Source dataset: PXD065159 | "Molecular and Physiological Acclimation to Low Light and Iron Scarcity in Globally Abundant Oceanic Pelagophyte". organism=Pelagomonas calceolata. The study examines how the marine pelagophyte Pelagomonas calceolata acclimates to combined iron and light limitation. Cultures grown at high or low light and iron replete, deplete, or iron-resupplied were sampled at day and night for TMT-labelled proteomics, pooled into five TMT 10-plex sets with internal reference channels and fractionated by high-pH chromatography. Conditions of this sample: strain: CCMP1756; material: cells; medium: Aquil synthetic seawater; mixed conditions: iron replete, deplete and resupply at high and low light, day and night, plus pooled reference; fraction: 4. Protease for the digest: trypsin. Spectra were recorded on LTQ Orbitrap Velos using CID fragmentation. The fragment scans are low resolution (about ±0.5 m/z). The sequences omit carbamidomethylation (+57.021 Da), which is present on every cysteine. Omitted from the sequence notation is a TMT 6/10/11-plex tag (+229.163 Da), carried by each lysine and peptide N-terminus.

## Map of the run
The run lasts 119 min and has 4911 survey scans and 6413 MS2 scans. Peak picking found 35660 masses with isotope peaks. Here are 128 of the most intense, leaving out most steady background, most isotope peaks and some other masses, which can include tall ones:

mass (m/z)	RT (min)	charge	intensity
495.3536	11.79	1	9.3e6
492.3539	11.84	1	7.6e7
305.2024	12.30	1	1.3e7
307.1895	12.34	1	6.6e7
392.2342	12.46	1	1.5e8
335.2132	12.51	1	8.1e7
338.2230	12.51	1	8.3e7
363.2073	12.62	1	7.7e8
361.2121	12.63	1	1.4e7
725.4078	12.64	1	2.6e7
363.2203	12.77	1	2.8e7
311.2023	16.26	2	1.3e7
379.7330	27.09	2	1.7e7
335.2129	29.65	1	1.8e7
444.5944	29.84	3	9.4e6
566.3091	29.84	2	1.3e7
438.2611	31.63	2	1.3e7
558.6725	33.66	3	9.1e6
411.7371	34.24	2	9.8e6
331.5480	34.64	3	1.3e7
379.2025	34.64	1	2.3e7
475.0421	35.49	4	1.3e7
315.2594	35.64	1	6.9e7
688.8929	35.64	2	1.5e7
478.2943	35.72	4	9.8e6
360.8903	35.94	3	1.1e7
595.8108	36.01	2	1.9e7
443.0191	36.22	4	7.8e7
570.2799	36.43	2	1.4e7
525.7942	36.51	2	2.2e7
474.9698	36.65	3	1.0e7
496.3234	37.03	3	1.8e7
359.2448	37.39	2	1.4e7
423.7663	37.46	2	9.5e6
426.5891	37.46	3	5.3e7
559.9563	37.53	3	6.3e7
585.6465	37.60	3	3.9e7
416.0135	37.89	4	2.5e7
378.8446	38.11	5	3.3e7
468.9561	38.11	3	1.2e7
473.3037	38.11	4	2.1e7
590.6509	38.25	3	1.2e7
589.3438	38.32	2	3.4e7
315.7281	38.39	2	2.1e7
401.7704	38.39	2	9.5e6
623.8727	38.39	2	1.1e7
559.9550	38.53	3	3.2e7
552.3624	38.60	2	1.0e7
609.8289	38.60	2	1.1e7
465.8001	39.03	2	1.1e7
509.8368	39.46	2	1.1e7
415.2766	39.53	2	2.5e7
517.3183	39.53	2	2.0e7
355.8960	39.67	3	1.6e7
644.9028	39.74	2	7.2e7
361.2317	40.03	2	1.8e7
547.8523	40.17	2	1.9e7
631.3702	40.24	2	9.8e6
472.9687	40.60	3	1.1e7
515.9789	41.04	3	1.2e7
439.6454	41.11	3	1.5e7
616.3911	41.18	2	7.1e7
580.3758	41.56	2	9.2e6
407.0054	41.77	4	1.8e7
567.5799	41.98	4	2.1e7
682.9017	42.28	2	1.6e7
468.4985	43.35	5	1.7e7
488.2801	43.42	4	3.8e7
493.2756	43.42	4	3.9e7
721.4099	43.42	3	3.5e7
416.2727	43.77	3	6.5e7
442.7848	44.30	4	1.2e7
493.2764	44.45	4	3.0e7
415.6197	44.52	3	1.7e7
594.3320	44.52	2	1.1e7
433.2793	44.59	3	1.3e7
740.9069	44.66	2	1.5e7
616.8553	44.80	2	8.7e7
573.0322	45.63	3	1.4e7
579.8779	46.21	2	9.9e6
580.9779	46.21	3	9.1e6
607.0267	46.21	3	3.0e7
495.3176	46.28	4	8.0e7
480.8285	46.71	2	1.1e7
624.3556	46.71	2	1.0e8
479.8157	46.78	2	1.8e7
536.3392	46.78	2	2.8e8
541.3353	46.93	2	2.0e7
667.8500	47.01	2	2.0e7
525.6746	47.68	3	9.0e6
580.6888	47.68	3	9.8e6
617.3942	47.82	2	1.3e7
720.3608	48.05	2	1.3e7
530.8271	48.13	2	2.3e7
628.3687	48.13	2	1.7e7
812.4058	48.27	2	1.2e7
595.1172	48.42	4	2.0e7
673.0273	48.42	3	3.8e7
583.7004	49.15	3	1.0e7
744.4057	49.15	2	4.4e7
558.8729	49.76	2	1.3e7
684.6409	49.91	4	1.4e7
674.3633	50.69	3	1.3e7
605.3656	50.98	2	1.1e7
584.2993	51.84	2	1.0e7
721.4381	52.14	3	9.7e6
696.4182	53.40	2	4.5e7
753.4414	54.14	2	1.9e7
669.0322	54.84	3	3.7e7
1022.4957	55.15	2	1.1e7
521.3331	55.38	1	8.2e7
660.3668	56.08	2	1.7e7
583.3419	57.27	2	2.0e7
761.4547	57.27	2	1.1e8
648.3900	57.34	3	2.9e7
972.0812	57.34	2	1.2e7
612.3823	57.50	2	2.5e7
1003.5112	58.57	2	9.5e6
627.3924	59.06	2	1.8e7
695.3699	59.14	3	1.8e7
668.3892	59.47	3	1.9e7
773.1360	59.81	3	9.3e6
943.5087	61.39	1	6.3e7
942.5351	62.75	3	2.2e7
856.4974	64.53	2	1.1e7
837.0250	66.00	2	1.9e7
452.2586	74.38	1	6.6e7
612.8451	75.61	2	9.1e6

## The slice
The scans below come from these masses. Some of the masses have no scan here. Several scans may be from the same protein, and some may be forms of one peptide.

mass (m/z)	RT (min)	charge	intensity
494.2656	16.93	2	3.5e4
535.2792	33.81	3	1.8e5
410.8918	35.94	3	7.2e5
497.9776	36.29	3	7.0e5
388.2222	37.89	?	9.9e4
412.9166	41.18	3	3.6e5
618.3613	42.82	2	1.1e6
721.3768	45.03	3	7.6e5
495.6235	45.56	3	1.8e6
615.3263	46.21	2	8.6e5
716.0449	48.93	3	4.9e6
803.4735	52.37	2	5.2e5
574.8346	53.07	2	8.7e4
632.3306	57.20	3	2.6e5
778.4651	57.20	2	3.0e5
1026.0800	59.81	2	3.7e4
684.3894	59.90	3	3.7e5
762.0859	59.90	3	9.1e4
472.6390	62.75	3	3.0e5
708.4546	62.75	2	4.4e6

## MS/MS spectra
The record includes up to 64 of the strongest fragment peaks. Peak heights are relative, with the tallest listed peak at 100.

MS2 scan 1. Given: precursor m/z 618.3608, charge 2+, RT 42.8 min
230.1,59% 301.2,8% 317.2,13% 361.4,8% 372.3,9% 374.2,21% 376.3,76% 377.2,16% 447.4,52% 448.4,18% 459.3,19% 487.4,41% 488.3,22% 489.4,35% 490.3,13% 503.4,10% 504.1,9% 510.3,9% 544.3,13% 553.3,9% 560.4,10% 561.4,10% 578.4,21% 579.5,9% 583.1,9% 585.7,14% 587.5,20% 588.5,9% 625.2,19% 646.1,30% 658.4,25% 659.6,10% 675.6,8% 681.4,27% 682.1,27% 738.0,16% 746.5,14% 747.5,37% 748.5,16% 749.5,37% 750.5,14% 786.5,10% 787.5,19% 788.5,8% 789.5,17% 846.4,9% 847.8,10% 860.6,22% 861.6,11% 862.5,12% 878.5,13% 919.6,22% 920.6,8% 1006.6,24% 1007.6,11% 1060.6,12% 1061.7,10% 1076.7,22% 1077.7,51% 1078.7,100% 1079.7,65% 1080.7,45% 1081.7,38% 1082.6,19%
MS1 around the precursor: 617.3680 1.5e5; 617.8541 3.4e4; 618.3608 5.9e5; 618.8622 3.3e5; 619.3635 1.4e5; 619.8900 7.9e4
Matches:
1. SGLGNMAK (confident, 99%)
From: DUF1499 domain-containing protein (PECAL_2P05770, A0A8J2WTE6)
Annotated peaks: 317.2 -> b1, 374.2 -> b2, 376.3 -> y1, 377.2 -> y1+i, 447.4 -> y2, 448.4 -> y2+i, 459.3 -> a3, 487.4 -> b3, 544.3 -> b4, 560.4 -> y3-H2O, 578.4 -> y3, 579.5 -> y3+i, 658.4 -> b5, 659.6 -> b5+i, 749.5 -> y5, 750.5 -> y5+i, 789.5 -> b6, 860.6 -> b7, 861.6 -> b7+i, 862.5 -> y6, 919.6 -> y7, 920.6 -> y7+i

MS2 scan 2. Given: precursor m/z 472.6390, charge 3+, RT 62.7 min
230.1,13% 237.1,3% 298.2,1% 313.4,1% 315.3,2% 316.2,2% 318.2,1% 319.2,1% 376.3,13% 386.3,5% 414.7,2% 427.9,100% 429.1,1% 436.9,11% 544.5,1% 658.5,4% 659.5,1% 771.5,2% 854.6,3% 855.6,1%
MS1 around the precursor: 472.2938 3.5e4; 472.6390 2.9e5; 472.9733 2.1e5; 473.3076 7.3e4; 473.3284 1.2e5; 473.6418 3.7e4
Matches:
1. ALPFLTAPK (fairly confident, 90%)
From: Uncharacterized protein (PECAL_5P19280, A0A8J2X663)
Annotated peaks: 237.1 -> y2^2, 376.3 -> y1, 427.9 -> b6-H2O^2, 436.9 -> b6^2, 544.5 -> y3, 658.5 -> b4, 659.5 -> b4+i, 771.5 -> b5, 854.6 -> b6-H2O, 855.6 -> b6-H2O+i

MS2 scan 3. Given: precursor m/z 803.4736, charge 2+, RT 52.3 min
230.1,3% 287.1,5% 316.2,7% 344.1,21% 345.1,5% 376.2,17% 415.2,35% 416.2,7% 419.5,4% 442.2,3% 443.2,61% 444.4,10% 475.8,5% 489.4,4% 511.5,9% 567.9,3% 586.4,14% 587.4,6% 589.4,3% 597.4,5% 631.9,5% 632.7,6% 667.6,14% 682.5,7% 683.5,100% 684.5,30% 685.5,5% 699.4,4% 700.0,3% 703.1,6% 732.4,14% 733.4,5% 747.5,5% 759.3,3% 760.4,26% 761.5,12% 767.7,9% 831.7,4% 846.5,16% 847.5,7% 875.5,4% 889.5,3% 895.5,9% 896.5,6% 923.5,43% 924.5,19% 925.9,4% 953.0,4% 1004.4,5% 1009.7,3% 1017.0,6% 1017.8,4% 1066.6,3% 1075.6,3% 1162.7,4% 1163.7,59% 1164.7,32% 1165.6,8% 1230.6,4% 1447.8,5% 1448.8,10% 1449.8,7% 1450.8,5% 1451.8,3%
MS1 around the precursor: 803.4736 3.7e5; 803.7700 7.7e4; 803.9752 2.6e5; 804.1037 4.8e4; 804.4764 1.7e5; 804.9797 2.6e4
Matches:
1. GGVPGYYPPIK (confident, 99%)
From: Uncharacterized protein (PECAL_3P15780, A0A8J2SPX6)
Annotated peaks: 287.1 -> b1, 316.2 -> a2, 344.1 -> b2, 376.2 -> y1, 415.2 -> a3, 443.2 -> b3, 444.4 -> b3+i, 489.4 -> y2, 586.4 -> y3, 587.4 -> y3+i, 597.4 -> b5, 631.9 -> y9^2, 683.5 -> y4, 684.5 -> y4+i, 732.4 -> a6, 760.4 -> b6, 761.5 -> b6+i, 846.5 -> y5, 847.5 -> y5+i, 895.5 -> a7, 923.5 -> b7, 924.5 -> b7+i, 1066.6 -> y7, 1163.7 -> y8, 1164.7 -> y8+i, 1230.6 -> b10

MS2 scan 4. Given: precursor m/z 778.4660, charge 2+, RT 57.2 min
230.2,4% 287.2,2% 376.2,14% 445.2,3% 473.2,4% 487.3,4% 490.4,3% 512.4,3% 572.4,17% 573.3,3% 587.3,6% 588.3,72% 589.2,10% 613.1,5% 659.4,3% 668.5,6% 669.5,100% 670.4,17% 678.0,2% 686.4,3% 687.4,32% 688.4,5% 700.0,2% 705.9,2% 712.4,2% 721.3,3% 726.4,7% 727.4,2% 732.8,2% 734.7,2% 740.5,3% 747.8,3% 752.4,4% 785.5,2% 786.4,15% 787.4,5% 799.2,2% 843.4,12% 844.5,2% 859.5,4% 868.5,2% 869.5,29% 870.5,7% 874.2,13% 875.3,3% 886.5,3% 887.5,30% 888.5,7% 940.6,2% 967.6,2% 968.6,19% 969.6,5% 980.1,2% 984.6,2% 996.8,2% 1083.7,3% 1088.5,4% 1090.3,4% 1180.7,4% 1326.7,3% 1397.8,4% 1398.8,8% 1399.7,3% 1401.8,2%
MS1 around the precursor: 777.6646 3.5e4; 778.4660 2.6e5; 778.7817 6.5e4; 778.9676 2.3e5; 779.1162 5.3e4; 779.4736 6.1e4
Matches:
1. GWDVVTPPVK (confident, 99%)
From: DUF1499 domain-containing protein (PECAL_2P05770, A0A8J2WTE6)
Annotated peaks: 287.2 -> b1, 376.2 -> y1, 445.2 -> a2, 473.2 -> b2, 572.4 -> y3, 573.3 -> y3+i, 588.3 -> b3, 589.2 -> b3+i, 659.4 -> a4, 669.5 -> y4, 670.4 -> y4+i, 687.4 -> b4, 688.4 -> b4+i, 752.4 -> y5-H2O, 786.4 -> b5, 787.4 -> b5+i, 859.5 -> a6, 869.5 -> y6, 870.5 -> y6+i, 887.5 -> b6, 888.5 -> b6+i, 968.6 -> y7, 969.6 -> y7+i, 984.6 -> b7, 1083.7 -> y8, 1180.7 -> b9

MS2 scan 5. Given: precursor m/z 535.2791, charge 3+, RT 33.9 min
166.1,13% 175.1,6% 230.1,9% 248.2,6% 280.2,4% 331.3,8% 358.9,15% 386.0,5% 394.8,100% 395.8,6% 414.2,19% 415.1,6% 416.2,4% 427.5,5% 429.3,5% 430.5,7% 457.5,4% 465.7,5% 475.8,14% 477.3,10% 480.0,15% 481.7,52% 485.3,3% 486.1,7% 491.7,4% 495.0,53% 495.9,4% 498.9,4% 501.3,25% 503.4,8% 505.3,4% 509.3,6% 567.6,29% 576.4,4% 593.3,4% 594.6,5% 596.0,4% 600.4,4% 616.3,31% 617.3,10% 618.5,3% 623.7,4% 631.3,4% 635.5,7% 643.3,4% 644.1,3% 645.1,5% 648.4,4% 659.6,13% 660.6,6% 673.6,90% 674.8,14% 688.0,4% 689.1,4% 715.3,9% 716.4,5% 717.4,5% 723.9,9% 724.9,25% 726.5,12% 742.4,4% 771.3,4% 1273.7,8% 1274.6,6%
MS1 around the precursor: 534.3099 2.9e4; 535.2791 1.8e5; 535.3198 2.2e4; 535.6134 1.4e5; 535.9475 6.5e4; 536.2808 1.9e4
Matches:
1. EAADTQAELDRR (fairly confident, 95%)
From: C2 domain-containing protein (PECAL_1P33200, A0A8J2SFS2)
Annotated peaks: 166.1 -> y2^2, 175.1 -> y1, 414.2 -> b6-H2O^2, 429.3 -> y3-NH3, 495.0 -> y8^2, 501.3 -> b3, 616.3 -> b4, 617.3 -> b4+i, 715.3 -> b11^2, 717.4 -> b5, 742.4 -> y6-NH3, 1273.7 -> b10, 1274.6 -> b10+i

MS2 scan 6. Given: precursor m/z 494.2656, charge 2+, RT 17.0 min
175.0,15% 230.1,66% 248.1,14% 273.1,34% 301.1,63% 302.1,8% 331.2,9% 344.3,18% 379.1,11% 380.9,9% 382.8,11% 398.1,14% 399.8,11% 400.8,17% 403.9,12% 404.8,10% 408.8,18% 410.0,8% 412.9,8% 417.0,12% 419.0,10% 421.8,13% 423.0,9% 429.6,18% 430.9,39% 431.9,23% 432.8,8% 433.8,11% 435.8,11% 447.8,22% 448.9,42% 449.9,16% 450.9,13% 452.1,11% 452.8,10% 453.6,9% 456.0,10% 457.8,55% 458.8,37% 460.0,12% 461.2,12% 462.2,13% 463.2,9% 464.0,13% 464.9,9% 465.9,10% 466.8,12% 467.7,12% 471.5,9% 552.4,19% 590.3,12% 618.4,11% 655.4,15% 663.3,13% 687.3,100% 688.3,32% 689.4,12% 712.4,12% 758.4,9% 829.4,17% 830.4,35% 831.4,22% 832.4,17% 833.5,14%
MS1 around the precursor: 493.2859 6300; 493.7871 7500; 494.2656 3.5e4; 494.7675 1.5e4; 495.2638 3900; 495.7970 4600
Matches:
1. APPGCTR (tentative, 40%)
2. another sequence or form (tentative, 60%)
From: Uncharacterized protein (PCAL00307_LOCUS16738, A0A7S4A262), if the peptide is right
Annotated peaks: 175.0 -> y1, 273.1 -> a1, 301.1 -> b1, 344.3 -> y6^2, 398.1 -> b2, 552.4 -> b4, 590.3 -> y5, 687.3 -> y6, 688.3 -> y6+i, 712.4 -> b5

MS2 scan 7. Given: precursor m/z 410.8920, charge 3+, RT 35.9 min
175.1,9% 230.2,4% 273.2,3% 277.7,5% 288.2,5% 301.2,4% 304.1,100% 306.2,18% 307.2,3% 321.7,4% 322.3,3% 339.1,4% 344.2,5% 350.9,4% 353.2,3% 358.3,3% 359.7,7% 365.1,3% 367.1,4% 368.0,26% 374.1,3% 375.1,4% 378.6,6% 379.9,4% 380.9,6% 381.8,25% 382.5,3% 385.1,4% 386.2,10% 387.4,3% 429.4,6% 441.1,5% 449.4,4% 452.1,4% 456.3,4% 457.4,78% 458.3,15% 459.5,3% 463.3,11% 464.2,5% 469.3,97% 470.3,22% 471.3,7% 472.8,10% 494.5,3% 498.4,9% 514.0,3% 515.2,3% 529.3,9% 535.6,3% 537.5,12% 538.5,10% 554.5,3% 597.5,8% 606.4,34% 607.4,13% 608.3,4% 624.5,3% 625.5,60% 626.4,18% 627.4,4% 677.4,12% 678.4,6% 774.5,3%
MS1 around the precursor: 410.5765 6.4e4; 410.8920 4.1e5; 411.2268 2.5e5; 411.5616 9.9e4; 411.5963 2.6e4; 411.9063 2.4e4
Matches:
1. VGAPAHYMR (confident, 99%)
From: Plastid light harvesting protein (PECAL_2P08930, A0A8J2WUK1)
Annotated peaks: 175.1 -> y1, 288.2 -> y2-H2O, 304.1 -> y4^2, 306.2 -> y2, 358.3 -> a2, 381.8 -> b6^2, 386.2 -> b2, 387.4 -> b2+i, 429.4 -> a3, 457.4 -> b3, 458.3 -> b3+i, 463.3 -> b7^2, 469.3 -> y3, 470.3 -> y3+i, 554.5 -> b4, 606.4 -> y4, 607.4 -> y4+i, 625.5 -> b5, 626.4 -> b5+i, 677.4 -> y5, 678.4 -> y5+i, 774.5 -> y6

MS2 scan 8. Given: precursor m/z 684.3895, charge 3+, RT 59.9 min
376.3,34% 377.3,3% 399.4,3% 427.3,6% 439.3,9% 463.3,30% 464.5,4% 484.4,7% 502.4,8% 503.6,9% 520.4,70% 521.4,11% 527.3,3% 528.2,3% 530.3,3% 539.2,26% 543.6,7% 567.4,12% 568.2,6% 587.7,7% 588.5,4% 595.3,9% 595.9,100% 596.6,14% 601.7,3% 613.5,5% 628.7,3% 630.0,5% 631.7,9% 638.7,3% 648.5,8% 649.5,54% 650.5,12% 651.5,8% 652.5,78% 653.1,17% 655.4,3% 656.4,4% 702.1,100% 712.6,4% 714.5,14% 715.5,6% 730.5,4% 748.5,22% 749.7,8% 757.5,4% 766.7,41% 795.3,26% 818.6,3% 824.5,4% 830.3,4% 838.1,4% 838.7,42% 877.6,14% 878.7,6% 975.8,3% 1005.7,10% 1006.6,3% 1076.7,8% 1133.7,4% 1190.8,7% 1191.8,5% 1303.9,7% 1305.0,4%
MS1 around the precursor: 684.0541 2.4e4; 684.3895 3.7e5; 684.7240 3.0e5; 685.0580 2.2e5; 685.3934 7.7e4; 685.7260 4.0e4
Matches:
1. VSNALYQAGGLVEGSK (confident, 99%)
From: Uncharacterized protein (PECAL_1P13870, A0A8J2S4H0)
Annotated peaks: 376.3 -> y1, 377.3 -> y1+i, 439.3 -> b6^2, 463.3 -> y2, 464.5 -> y2+i, 503.6 -> b7^2, 520.4 -> y3, 521.4 -> y3+i, 530.3 -> b3, 539.2 -> b8^2, 567.4 -> b9^2, 595.9 -> b10^2, 649.5 -> y4, 650.5 -> y4+i, 652.5 -> b11^2, 702.1 -> b12^2, 714.5 -> b5, 715.5 -> b5+i, 730.5 -> y5-H2O, 748.5 -> y5, 749.7 -> y5+i, 757.5 -> b13-H2O^2, 766.7 -> b13^2, 795.3 -> b14^2, 818.6 -> y14^2, 838.7 -> b15^2, 877.6 -> b6, 878.7 -> b6+i, 1005.7 -> b7, 1006.6 -> b7+i, 1076.7 -> b8, 1133.7 -> b9, 1190.8 -> b10, 1191.8 -> b10+i, 1303.9 -> b11, 1305.0 -> b11+i

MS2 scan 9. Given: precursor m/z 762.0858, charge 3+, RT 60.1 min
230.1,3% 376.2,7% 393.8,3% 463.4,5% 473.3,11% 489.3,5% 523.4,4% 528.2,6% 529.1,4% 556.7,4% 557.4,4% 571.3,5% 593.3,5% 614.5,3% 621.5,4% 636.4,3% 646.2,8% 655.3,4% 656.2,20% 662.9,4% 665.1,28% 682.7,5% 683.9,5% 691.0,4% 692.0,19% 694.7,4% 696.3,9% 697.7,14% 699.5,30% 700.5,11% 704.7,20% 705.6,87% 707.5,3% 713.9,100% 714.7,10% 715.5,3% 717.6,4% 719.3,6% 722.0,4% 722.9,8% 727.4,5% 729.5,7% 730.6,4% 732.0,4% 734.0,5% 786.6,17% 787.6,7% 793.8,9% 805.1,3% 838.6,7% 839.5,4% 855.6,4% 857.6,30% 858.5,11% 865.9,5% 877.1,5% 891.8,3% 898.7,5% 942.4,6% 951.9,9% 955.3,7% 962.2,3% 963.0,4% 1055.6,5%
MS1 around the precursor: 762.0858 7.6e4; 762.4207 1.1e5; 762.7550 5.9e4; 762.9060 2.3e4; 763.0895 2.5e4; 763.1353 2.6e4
Matches:
1. DGAPEENLGDTVASPLLK (confident, 99%)
From: ABC transporter domain-containing protein (PECAL_2P32690, A0A8J2SCK5)
Annotated peaks: 376.2 -> y1, 473.3 -> b3, 489.3 -> y2, 665.1 -> b11^2, 699.5 -> y4, 700.5 -> y4+i, 705.6 -> b12-H2O^2, 713.9 -> b12^2, 786.6 -> y5, 787.6 -> y5+i, 793.8 -> b14^2 or y13^2, 857.6 -> y6, 858.5 -> y6+i, 942.4 -> b7, 1055.6 -> b8

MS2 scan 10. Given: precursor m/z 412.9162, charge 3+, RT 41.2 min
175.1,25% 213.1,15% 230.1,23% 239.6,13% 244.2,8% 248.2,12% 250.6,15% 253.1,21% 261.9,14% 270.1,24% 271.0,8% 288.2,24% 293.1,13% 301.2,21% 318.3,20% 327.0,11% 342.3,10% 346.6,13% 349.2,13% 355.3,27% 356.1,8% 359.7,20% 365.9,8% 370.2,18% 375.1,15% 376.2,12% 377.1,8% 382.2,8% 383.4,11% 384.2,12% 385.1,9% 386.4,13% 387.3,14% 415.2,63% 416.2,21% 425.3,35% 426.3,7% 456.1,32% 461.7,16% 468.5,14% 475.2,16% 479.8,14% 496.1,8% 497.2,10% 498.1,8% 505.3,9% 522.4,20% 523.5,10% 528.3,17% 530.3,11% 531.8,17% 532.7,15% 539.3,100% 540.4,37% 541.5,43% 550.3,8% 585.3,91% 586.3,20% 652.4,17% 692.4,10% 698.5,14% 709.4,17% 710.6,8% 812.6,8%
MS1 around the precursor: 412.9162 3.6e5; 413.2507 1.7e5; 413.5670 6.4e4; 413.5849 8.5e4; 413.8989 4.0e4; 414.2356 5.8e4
Matches:
1. ANIGLNHLR (confident, 99%)
From: Sulfotransferase domain-containing protein (PECAL_6P18900, A0A8J2SYF8)
Annotated peaks: 175.1 -> y1, 270.1 -> y4^2 or y2-H2O, 288.2 -> y2, 293.1 -> b4^2, 301.2 -> b1, 355.3 -> y6^2, 387.3 -> a2, 415.2 -> b2, 416.2 -> b2+i, 425.3 -> y3, 426.3 -> y3+i, 475.2 -> b7^2, 528.3 -> b3, 531.8 -> b8^2, 539.3 -> y4, 540.4 -> y4+i, 585.3 -> b4, 586.3 -> b4+i, 652.4 -> y5, 698.5 -> b5, 709.4 -> y6, 710.6 -> y6+i, 812.6 -> b6

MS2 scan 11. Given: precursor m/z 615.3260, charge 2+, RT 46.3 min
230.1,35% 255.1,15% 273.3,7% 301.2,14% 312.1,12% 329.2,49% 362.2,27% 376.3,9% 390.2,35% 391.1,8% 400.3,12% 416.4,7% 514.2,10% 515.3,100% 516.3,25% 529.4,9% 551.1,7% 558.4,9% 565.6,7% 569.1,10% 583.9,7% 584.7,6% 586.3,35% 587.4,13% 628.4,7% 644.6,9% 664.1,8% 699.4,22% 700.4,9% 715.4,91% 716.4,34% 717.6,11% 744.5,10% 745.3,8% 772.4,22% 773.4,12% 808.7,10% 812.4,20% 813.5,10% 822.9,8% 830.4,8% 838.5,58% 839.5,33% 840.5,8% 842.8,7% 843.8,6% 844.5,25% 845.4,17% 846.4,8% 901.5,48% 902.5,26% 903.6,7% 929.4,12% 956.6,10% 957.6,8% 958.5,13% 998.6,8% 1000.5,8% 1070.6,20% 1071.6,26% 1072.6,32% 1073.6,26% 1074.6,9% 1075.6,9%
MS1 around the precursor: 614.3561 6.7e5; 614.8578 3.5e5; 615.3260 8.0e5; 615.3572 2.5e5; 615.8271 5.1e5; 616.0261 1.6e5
Matches:
1. AVDAWEGPR (confident, 99%)
From: Sulfotransferase domain-containing protein (PECAL_6P18900, A0A8J2SYF8)
Annotated peaks: 230.1 -> y4^2, 255.1 -> y2-NH3, 273.3 -> a1, 301.2 -> b1, 329.2 -> y3, 400.3 -> b2, 515.3 -> b3, 516.3 -> b3+i, 558.4 -> a4, 586.3 -> b4, 587.4 -> b4+i, 715.4 -> y6, 716.4 -> y6+i, 744.5 -> a5, 772.4 -> b5, 773.4 -> b5+i, 812.4 -> y7-H2O, 813.5 -> y7-H2O+i, 830.4 -> y7, 901.5 -> b6, 902.5 -> b6+i, 929.4 -> y8, 958.5 -> b7

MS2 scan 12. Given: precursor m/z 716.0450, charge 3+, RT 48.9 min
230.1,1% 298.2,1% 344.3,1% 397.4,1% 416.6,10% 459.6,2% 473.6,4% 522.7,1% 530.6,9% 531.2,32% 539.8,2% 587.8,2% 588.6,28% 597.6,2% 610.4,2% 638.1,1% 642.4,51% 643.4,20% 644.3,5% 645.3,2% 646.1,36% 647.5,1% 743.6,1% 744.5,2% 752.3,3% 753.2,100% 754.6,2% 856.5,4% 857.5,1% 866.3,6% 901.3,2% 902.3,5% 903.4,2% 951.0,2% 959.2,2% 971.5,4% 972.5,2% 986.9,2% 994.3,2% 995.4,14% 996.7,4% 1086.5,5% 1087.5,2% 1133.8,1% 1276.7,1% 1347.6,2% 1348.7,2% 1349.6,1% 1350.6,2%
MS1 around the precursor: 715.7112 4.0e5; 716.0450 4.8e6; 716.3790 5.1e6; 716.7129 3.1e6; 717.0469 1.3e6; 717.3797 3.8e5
Matches:
1. NMKLDDDVDPEAVAR (confident, 99%)
From: Cell division cycle protein 48 (PECAL_2P16270, A0A8J2WV58)
Annotated peaks: 416.6 -> b3^2, 473.6 -> b4^2, 531.2 -> b5^2, 588.6 -> b6^2, 642.4 -> y6, 643.4 -> y6+i, 646.1 -> b7^2, 753.2 -> b9^2, 856.5 -> y8, 857.5 -> y8+i, 902.3 -> y14^2, 951.0 -> b13^2, 971.5 -> y9, 972.5 -> y9+i, 1086.5 -> y10, 1087.5 -> y10+i

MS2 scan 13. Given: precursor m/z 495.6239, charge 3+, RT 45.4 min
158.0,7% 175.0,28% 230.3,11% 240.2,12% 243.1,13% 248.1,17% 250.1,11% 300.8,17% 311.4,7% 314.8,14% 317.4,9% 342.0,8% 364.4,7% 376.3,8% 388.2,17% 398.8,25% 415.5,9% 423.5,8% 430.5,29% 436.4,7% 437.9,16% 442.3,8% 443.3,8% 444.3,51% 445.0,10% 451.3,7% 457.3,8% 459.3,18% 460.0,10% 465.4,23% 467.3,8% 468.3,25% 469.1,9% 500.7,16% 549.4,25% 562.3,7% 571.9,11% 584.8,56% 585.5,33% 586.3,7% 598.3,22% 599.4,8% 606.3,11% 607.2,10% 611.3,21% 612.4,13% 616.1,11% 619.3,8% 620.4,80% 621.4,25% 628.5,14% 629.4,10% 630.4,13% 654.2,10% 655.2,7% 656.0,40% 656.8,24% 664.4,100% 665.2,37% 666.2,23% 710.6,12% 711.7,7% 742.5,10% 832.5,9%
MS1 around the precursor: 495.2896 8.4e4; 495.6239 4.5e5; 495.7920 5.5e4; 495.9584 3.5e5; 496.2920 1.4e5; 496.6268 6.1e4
Matches:
1. LREVCLPAAAR (confident, 99%)
From: Uncharacterized protein (PECAL_1P09330, A0A8J2SAB7)
Annotated peaks: 158.0 -> y1-NH3, 175.0 -> y1, 243.1 -> y5^2, 250.1 -> b2^2, 314.8 -> b3^2, 364.4 -> b4^2, 388.2 -> y4, 444.3 -> b5^2, 500.7 -> b6^2, 549.4 -> b7^2, 571.9 -> y10^2, 584.8 -> b8^2, 598.3 -> y6, 599.4 -> y6+i, 611.3 -> b3-NH3 or b9-H2O^2, 620.4 -> b9^2, 628.5 -> b3, 656.0 -> b10^2

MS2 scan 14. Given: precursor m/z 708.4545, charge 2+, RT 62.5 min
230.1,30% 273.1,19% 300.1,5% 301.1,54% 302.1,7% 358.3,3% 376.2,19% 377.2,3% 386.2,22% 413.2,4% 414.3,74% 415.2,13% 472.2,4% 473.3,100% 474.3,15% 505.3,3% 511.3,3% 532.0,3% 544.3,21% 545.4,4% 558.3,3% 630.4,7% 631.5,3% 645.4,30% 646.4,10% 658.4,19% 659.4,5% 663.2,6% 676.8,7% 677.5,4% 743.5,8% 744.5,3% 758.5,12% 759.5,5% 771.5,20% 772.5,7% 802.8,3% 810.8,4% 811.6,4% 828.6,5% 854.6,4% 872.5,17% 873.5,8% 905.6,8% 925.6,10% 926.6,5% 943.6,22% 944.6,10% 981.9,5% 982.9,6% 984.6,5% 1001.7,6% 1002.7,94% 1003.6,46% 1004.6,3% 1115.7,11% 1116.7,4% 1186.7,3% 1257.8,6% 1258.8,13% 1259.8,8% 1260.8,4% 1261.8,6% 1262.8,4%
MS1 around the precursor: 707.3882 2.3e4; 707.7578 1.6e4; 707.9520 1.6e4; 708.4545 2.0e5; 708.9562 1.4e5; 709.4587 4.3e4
Same neutral mass as scan 2, at another charge and at about the same time. The peaks in common include scan 2's b4, b5, y1 and y3.
Matches:
1. ALPFLTAPK (confident, 99%)
From: Uncharacterized protein (PECAL_5P19280, A0A8J2X663)
Annotated peaks: 273.1 -> a1, 301.1 -> b1, 358.3 -> y1-H2O, 376.2 -> y1, 377.2 -> y1+i, 386.2 -> a2, 414.3 -> b2, 415.2 -> b2+i, 473.3 -> y2, 474.3 -> y2+i, 511.3 -> b3, 544.3 -> y3, 545.4 -> y3+i, 558.3 -> y8^2, 630.4 -> a4, 645.4 -> y4, 646.4 -> y4+i, 658.4 -> b4, 659.4 -> b4+i, 743.5 -> a5, 758.5 -> y5, 759.5 -> y5+i, 771.5 -> b5, 772.5 -> b5+i, 854.6 -> b6-H2O, 872.5 -> b6, 873.5 -> b6+i, 905.6 -> y6, 925.6 -> b7-H2O, 926.6 -> b7-H2O+i, 943.6 -> b7, 944.6 -> b7+i, 984.6 -> y7-H2O, 1002.7 -> y7, 1003.6 -> y7+i, 1115.7 -> y8, 1116.7 -> y8+i

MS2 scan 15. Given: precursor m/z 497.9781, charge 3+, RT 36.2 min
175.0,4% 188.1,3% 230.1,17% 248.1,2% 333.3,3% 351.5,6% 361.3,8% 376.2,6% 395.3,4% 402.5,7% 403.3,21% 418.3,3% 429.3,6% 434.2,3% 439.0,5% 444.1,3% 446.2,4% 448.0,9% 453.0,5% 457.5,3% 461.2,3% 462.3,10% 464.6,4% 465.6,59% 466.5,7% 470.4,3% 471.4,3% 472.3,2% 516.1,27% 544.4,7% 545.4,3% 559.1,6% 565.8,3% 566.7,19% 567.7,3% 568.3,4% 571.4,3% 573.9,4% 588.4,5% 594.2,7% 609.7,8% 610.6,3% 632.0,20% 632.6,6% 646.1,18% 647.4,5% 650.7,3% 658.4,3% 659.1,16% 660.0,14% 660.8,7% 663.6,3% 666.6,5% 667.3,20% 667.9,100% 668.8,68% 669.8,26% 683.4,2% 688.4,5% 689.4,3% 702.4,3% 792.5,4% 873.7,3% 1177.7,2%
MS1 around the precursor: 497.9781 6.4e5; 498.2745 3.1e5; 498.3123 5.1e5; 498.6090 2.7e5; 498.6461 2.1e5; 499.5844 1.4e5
Matches:
1. MTPEAKK (fairly confident, 90%)
From: Uncharacterized protein (PECAL_3P15780, A0A8J2SPX6)
Annotated peaks: 333.3 -> a1, 361.3 -> b1, 376.2 -> y1, 403.3 -> y3^2, 434.2 -> a2, 462.3 -> b2, 516.1 -> y5^2, 566.7 -> y6^2, 688.4 -> b4, 689.4 -> b4+i

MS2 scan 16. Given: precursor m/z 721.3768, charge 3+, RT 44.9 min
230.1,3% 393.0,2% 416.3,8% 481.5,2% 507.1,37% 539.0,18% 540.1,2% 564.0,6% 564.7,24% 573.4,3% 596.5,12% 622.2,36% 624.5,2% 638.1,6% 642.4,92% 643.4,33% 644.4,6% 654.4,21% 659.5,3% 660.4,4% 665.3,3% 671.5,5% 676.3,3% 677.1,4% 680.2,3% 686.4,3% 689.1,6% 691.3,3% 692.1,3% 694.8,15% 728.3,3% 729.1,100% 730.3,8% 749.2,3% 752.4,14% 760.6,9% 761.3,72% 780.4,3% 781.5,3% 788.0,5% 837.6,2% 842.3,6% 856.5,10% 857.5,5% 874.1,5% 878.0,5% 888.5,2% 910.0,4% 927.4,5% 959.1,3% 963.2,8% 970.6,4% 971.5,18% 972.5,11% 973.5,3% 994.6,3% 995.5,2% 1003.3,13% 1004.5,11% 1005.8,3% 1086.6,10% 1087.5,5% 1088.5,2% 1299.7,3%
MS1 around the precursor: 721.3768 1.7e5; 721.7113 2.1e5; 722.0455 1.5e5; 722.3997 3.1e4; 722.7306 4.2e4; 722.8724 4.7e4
Against scan 12, the neutral mass is about 16.00 Da heavier. Recurring here: that scan's y6, y8, y9 and y10. Shifted by that mass, divided by the ion's charge: that scan's b4^2 to 481.5, b5^2 to 539.0, b6^2 to 596.5, b9^2 to 761.3, b13^2 to 959.1.
Matches:
1. NM(ox)KLDDDVDPEAVAR (confident, 99%)
From: Cell division cycle protein 48 (PECAL_2P16270, A0A8J2WV58)
Annotated peaks: 416.3 -> y4, 481.5 -> b4^2, 539.0 -> b5^2, 596.5 -> b6^2, 642.4 -> y6, 643.4 -> y6+i, 694.8 -> b8-H2O^2 or b8-NH3^2, 761.3 -> b9^2, 856.5 -> y8, 857.5 -> y8+i, 874.1 -> b11^2, 959.1 -> b13^2, 971.5 -> y9, 972.5 -> y9+i, 994.6 -> b14^2, 1086.6 -> y10, 1087.5 -> y10+i

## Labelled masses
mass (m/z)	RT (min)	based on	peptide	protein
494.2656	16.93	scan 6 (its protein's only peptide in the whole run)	APPGCTR (only a guess)	Uncharacterized protein (A0A7S4A262), if the peptide is right (rests on one peptide)
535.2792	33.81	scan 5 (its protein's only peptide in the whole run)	EAADTQAELDRR	C2 domain-containing protein (A0A8J2SFS2) (rests on one peptide)
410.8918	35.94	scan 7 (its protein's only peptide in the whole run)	VGAPAHYMR	Plastid light harvesting protein (A0A8J2WUK1) (rests on one peptide)
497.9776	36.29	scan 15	MTPEAKK	Uncharacterized protein (A0A8J2SPX6)
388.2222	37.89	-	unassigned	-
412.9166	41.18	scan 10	ANIGLNHLR	Sulfotransferase domain-containing protein (A0A8J2SYF8)
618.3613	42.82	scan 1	SGLGNMAK	DUF1499 domain-containing protein (A0A8J2WTE6)
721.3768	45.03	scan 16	NM(ox)KLDDDVDPEAVAR	Cell division cycle protein 48 (A0A8J2WV58)
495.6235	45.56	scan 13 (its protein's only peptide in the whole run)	LREVCLPAAAR	Uncharacterized protein (A0A8J2SAB7) (rests on one peptide)
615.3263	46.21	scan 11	AVDAWEGPR	Sulfotransferase domain-containing protein (A0A8J2SYF8)
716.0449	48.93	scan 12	NMKLDDDVDPEAVAR	Cell division cycle protein 48 (A0A8J2WV58)
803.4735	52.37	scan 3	GGVPGYYPPIK	Uncharacterized protein (A0A8J2SPX6)
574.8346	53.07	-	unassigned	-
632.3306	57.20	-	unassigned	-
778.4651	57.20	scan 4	GWDVVTPPVK	DUF1499 domain-containing protein (A0A8J2WTE6)
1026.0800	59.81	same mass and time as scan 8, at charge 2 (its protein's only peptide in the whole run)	VSNALYQAGGLVEGSK	Uncharacterized protein (A0A8J2S4H0) (rests on one peptide)
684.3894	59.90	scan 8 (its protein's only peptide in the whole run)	VSNALYQAGGLVEGSK	Uncharacterized protein (A0A8J2S4H0) (rests on one peptide)
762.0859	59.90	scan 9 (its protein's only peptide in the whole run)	DGAPEENLGDTVASPLLK	ABC transporter domain-containing protein (A0A8J2SCK5) (rests on one peptide)
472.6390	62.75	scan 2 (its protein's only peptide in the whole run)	ALPFLTAPK	Uncharacterized protein (A0A8J2X663) (rests on one peptide)
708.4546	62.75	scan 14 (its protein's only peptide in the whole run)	ALPFLTAPK	Uncharacterized protein (A0A8J2X663) (rests on one peptide)

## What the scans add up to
- Scans 1 and 4: 2 peptides of DUF1499 domain-containing protein (PECAL_2P05770, A0A8J2WTE6). These scans cover residues 120-127 and 179-188 of its 188 residues.
- Scans 3 and 15: 2 peptides of Uncharacterized protein (PECAL_3P15780, A0A8J2SPX6). These scans cover residues 209-219 and 239-245 of its 301 residues.
- Scans 10 and 11: 2 peptides of Sulfotransferase domain-containing protein (PECAL_6P18900, A0A8J2SYF8). These scans cover residues 207-215 and 349-357 of its 399 residues.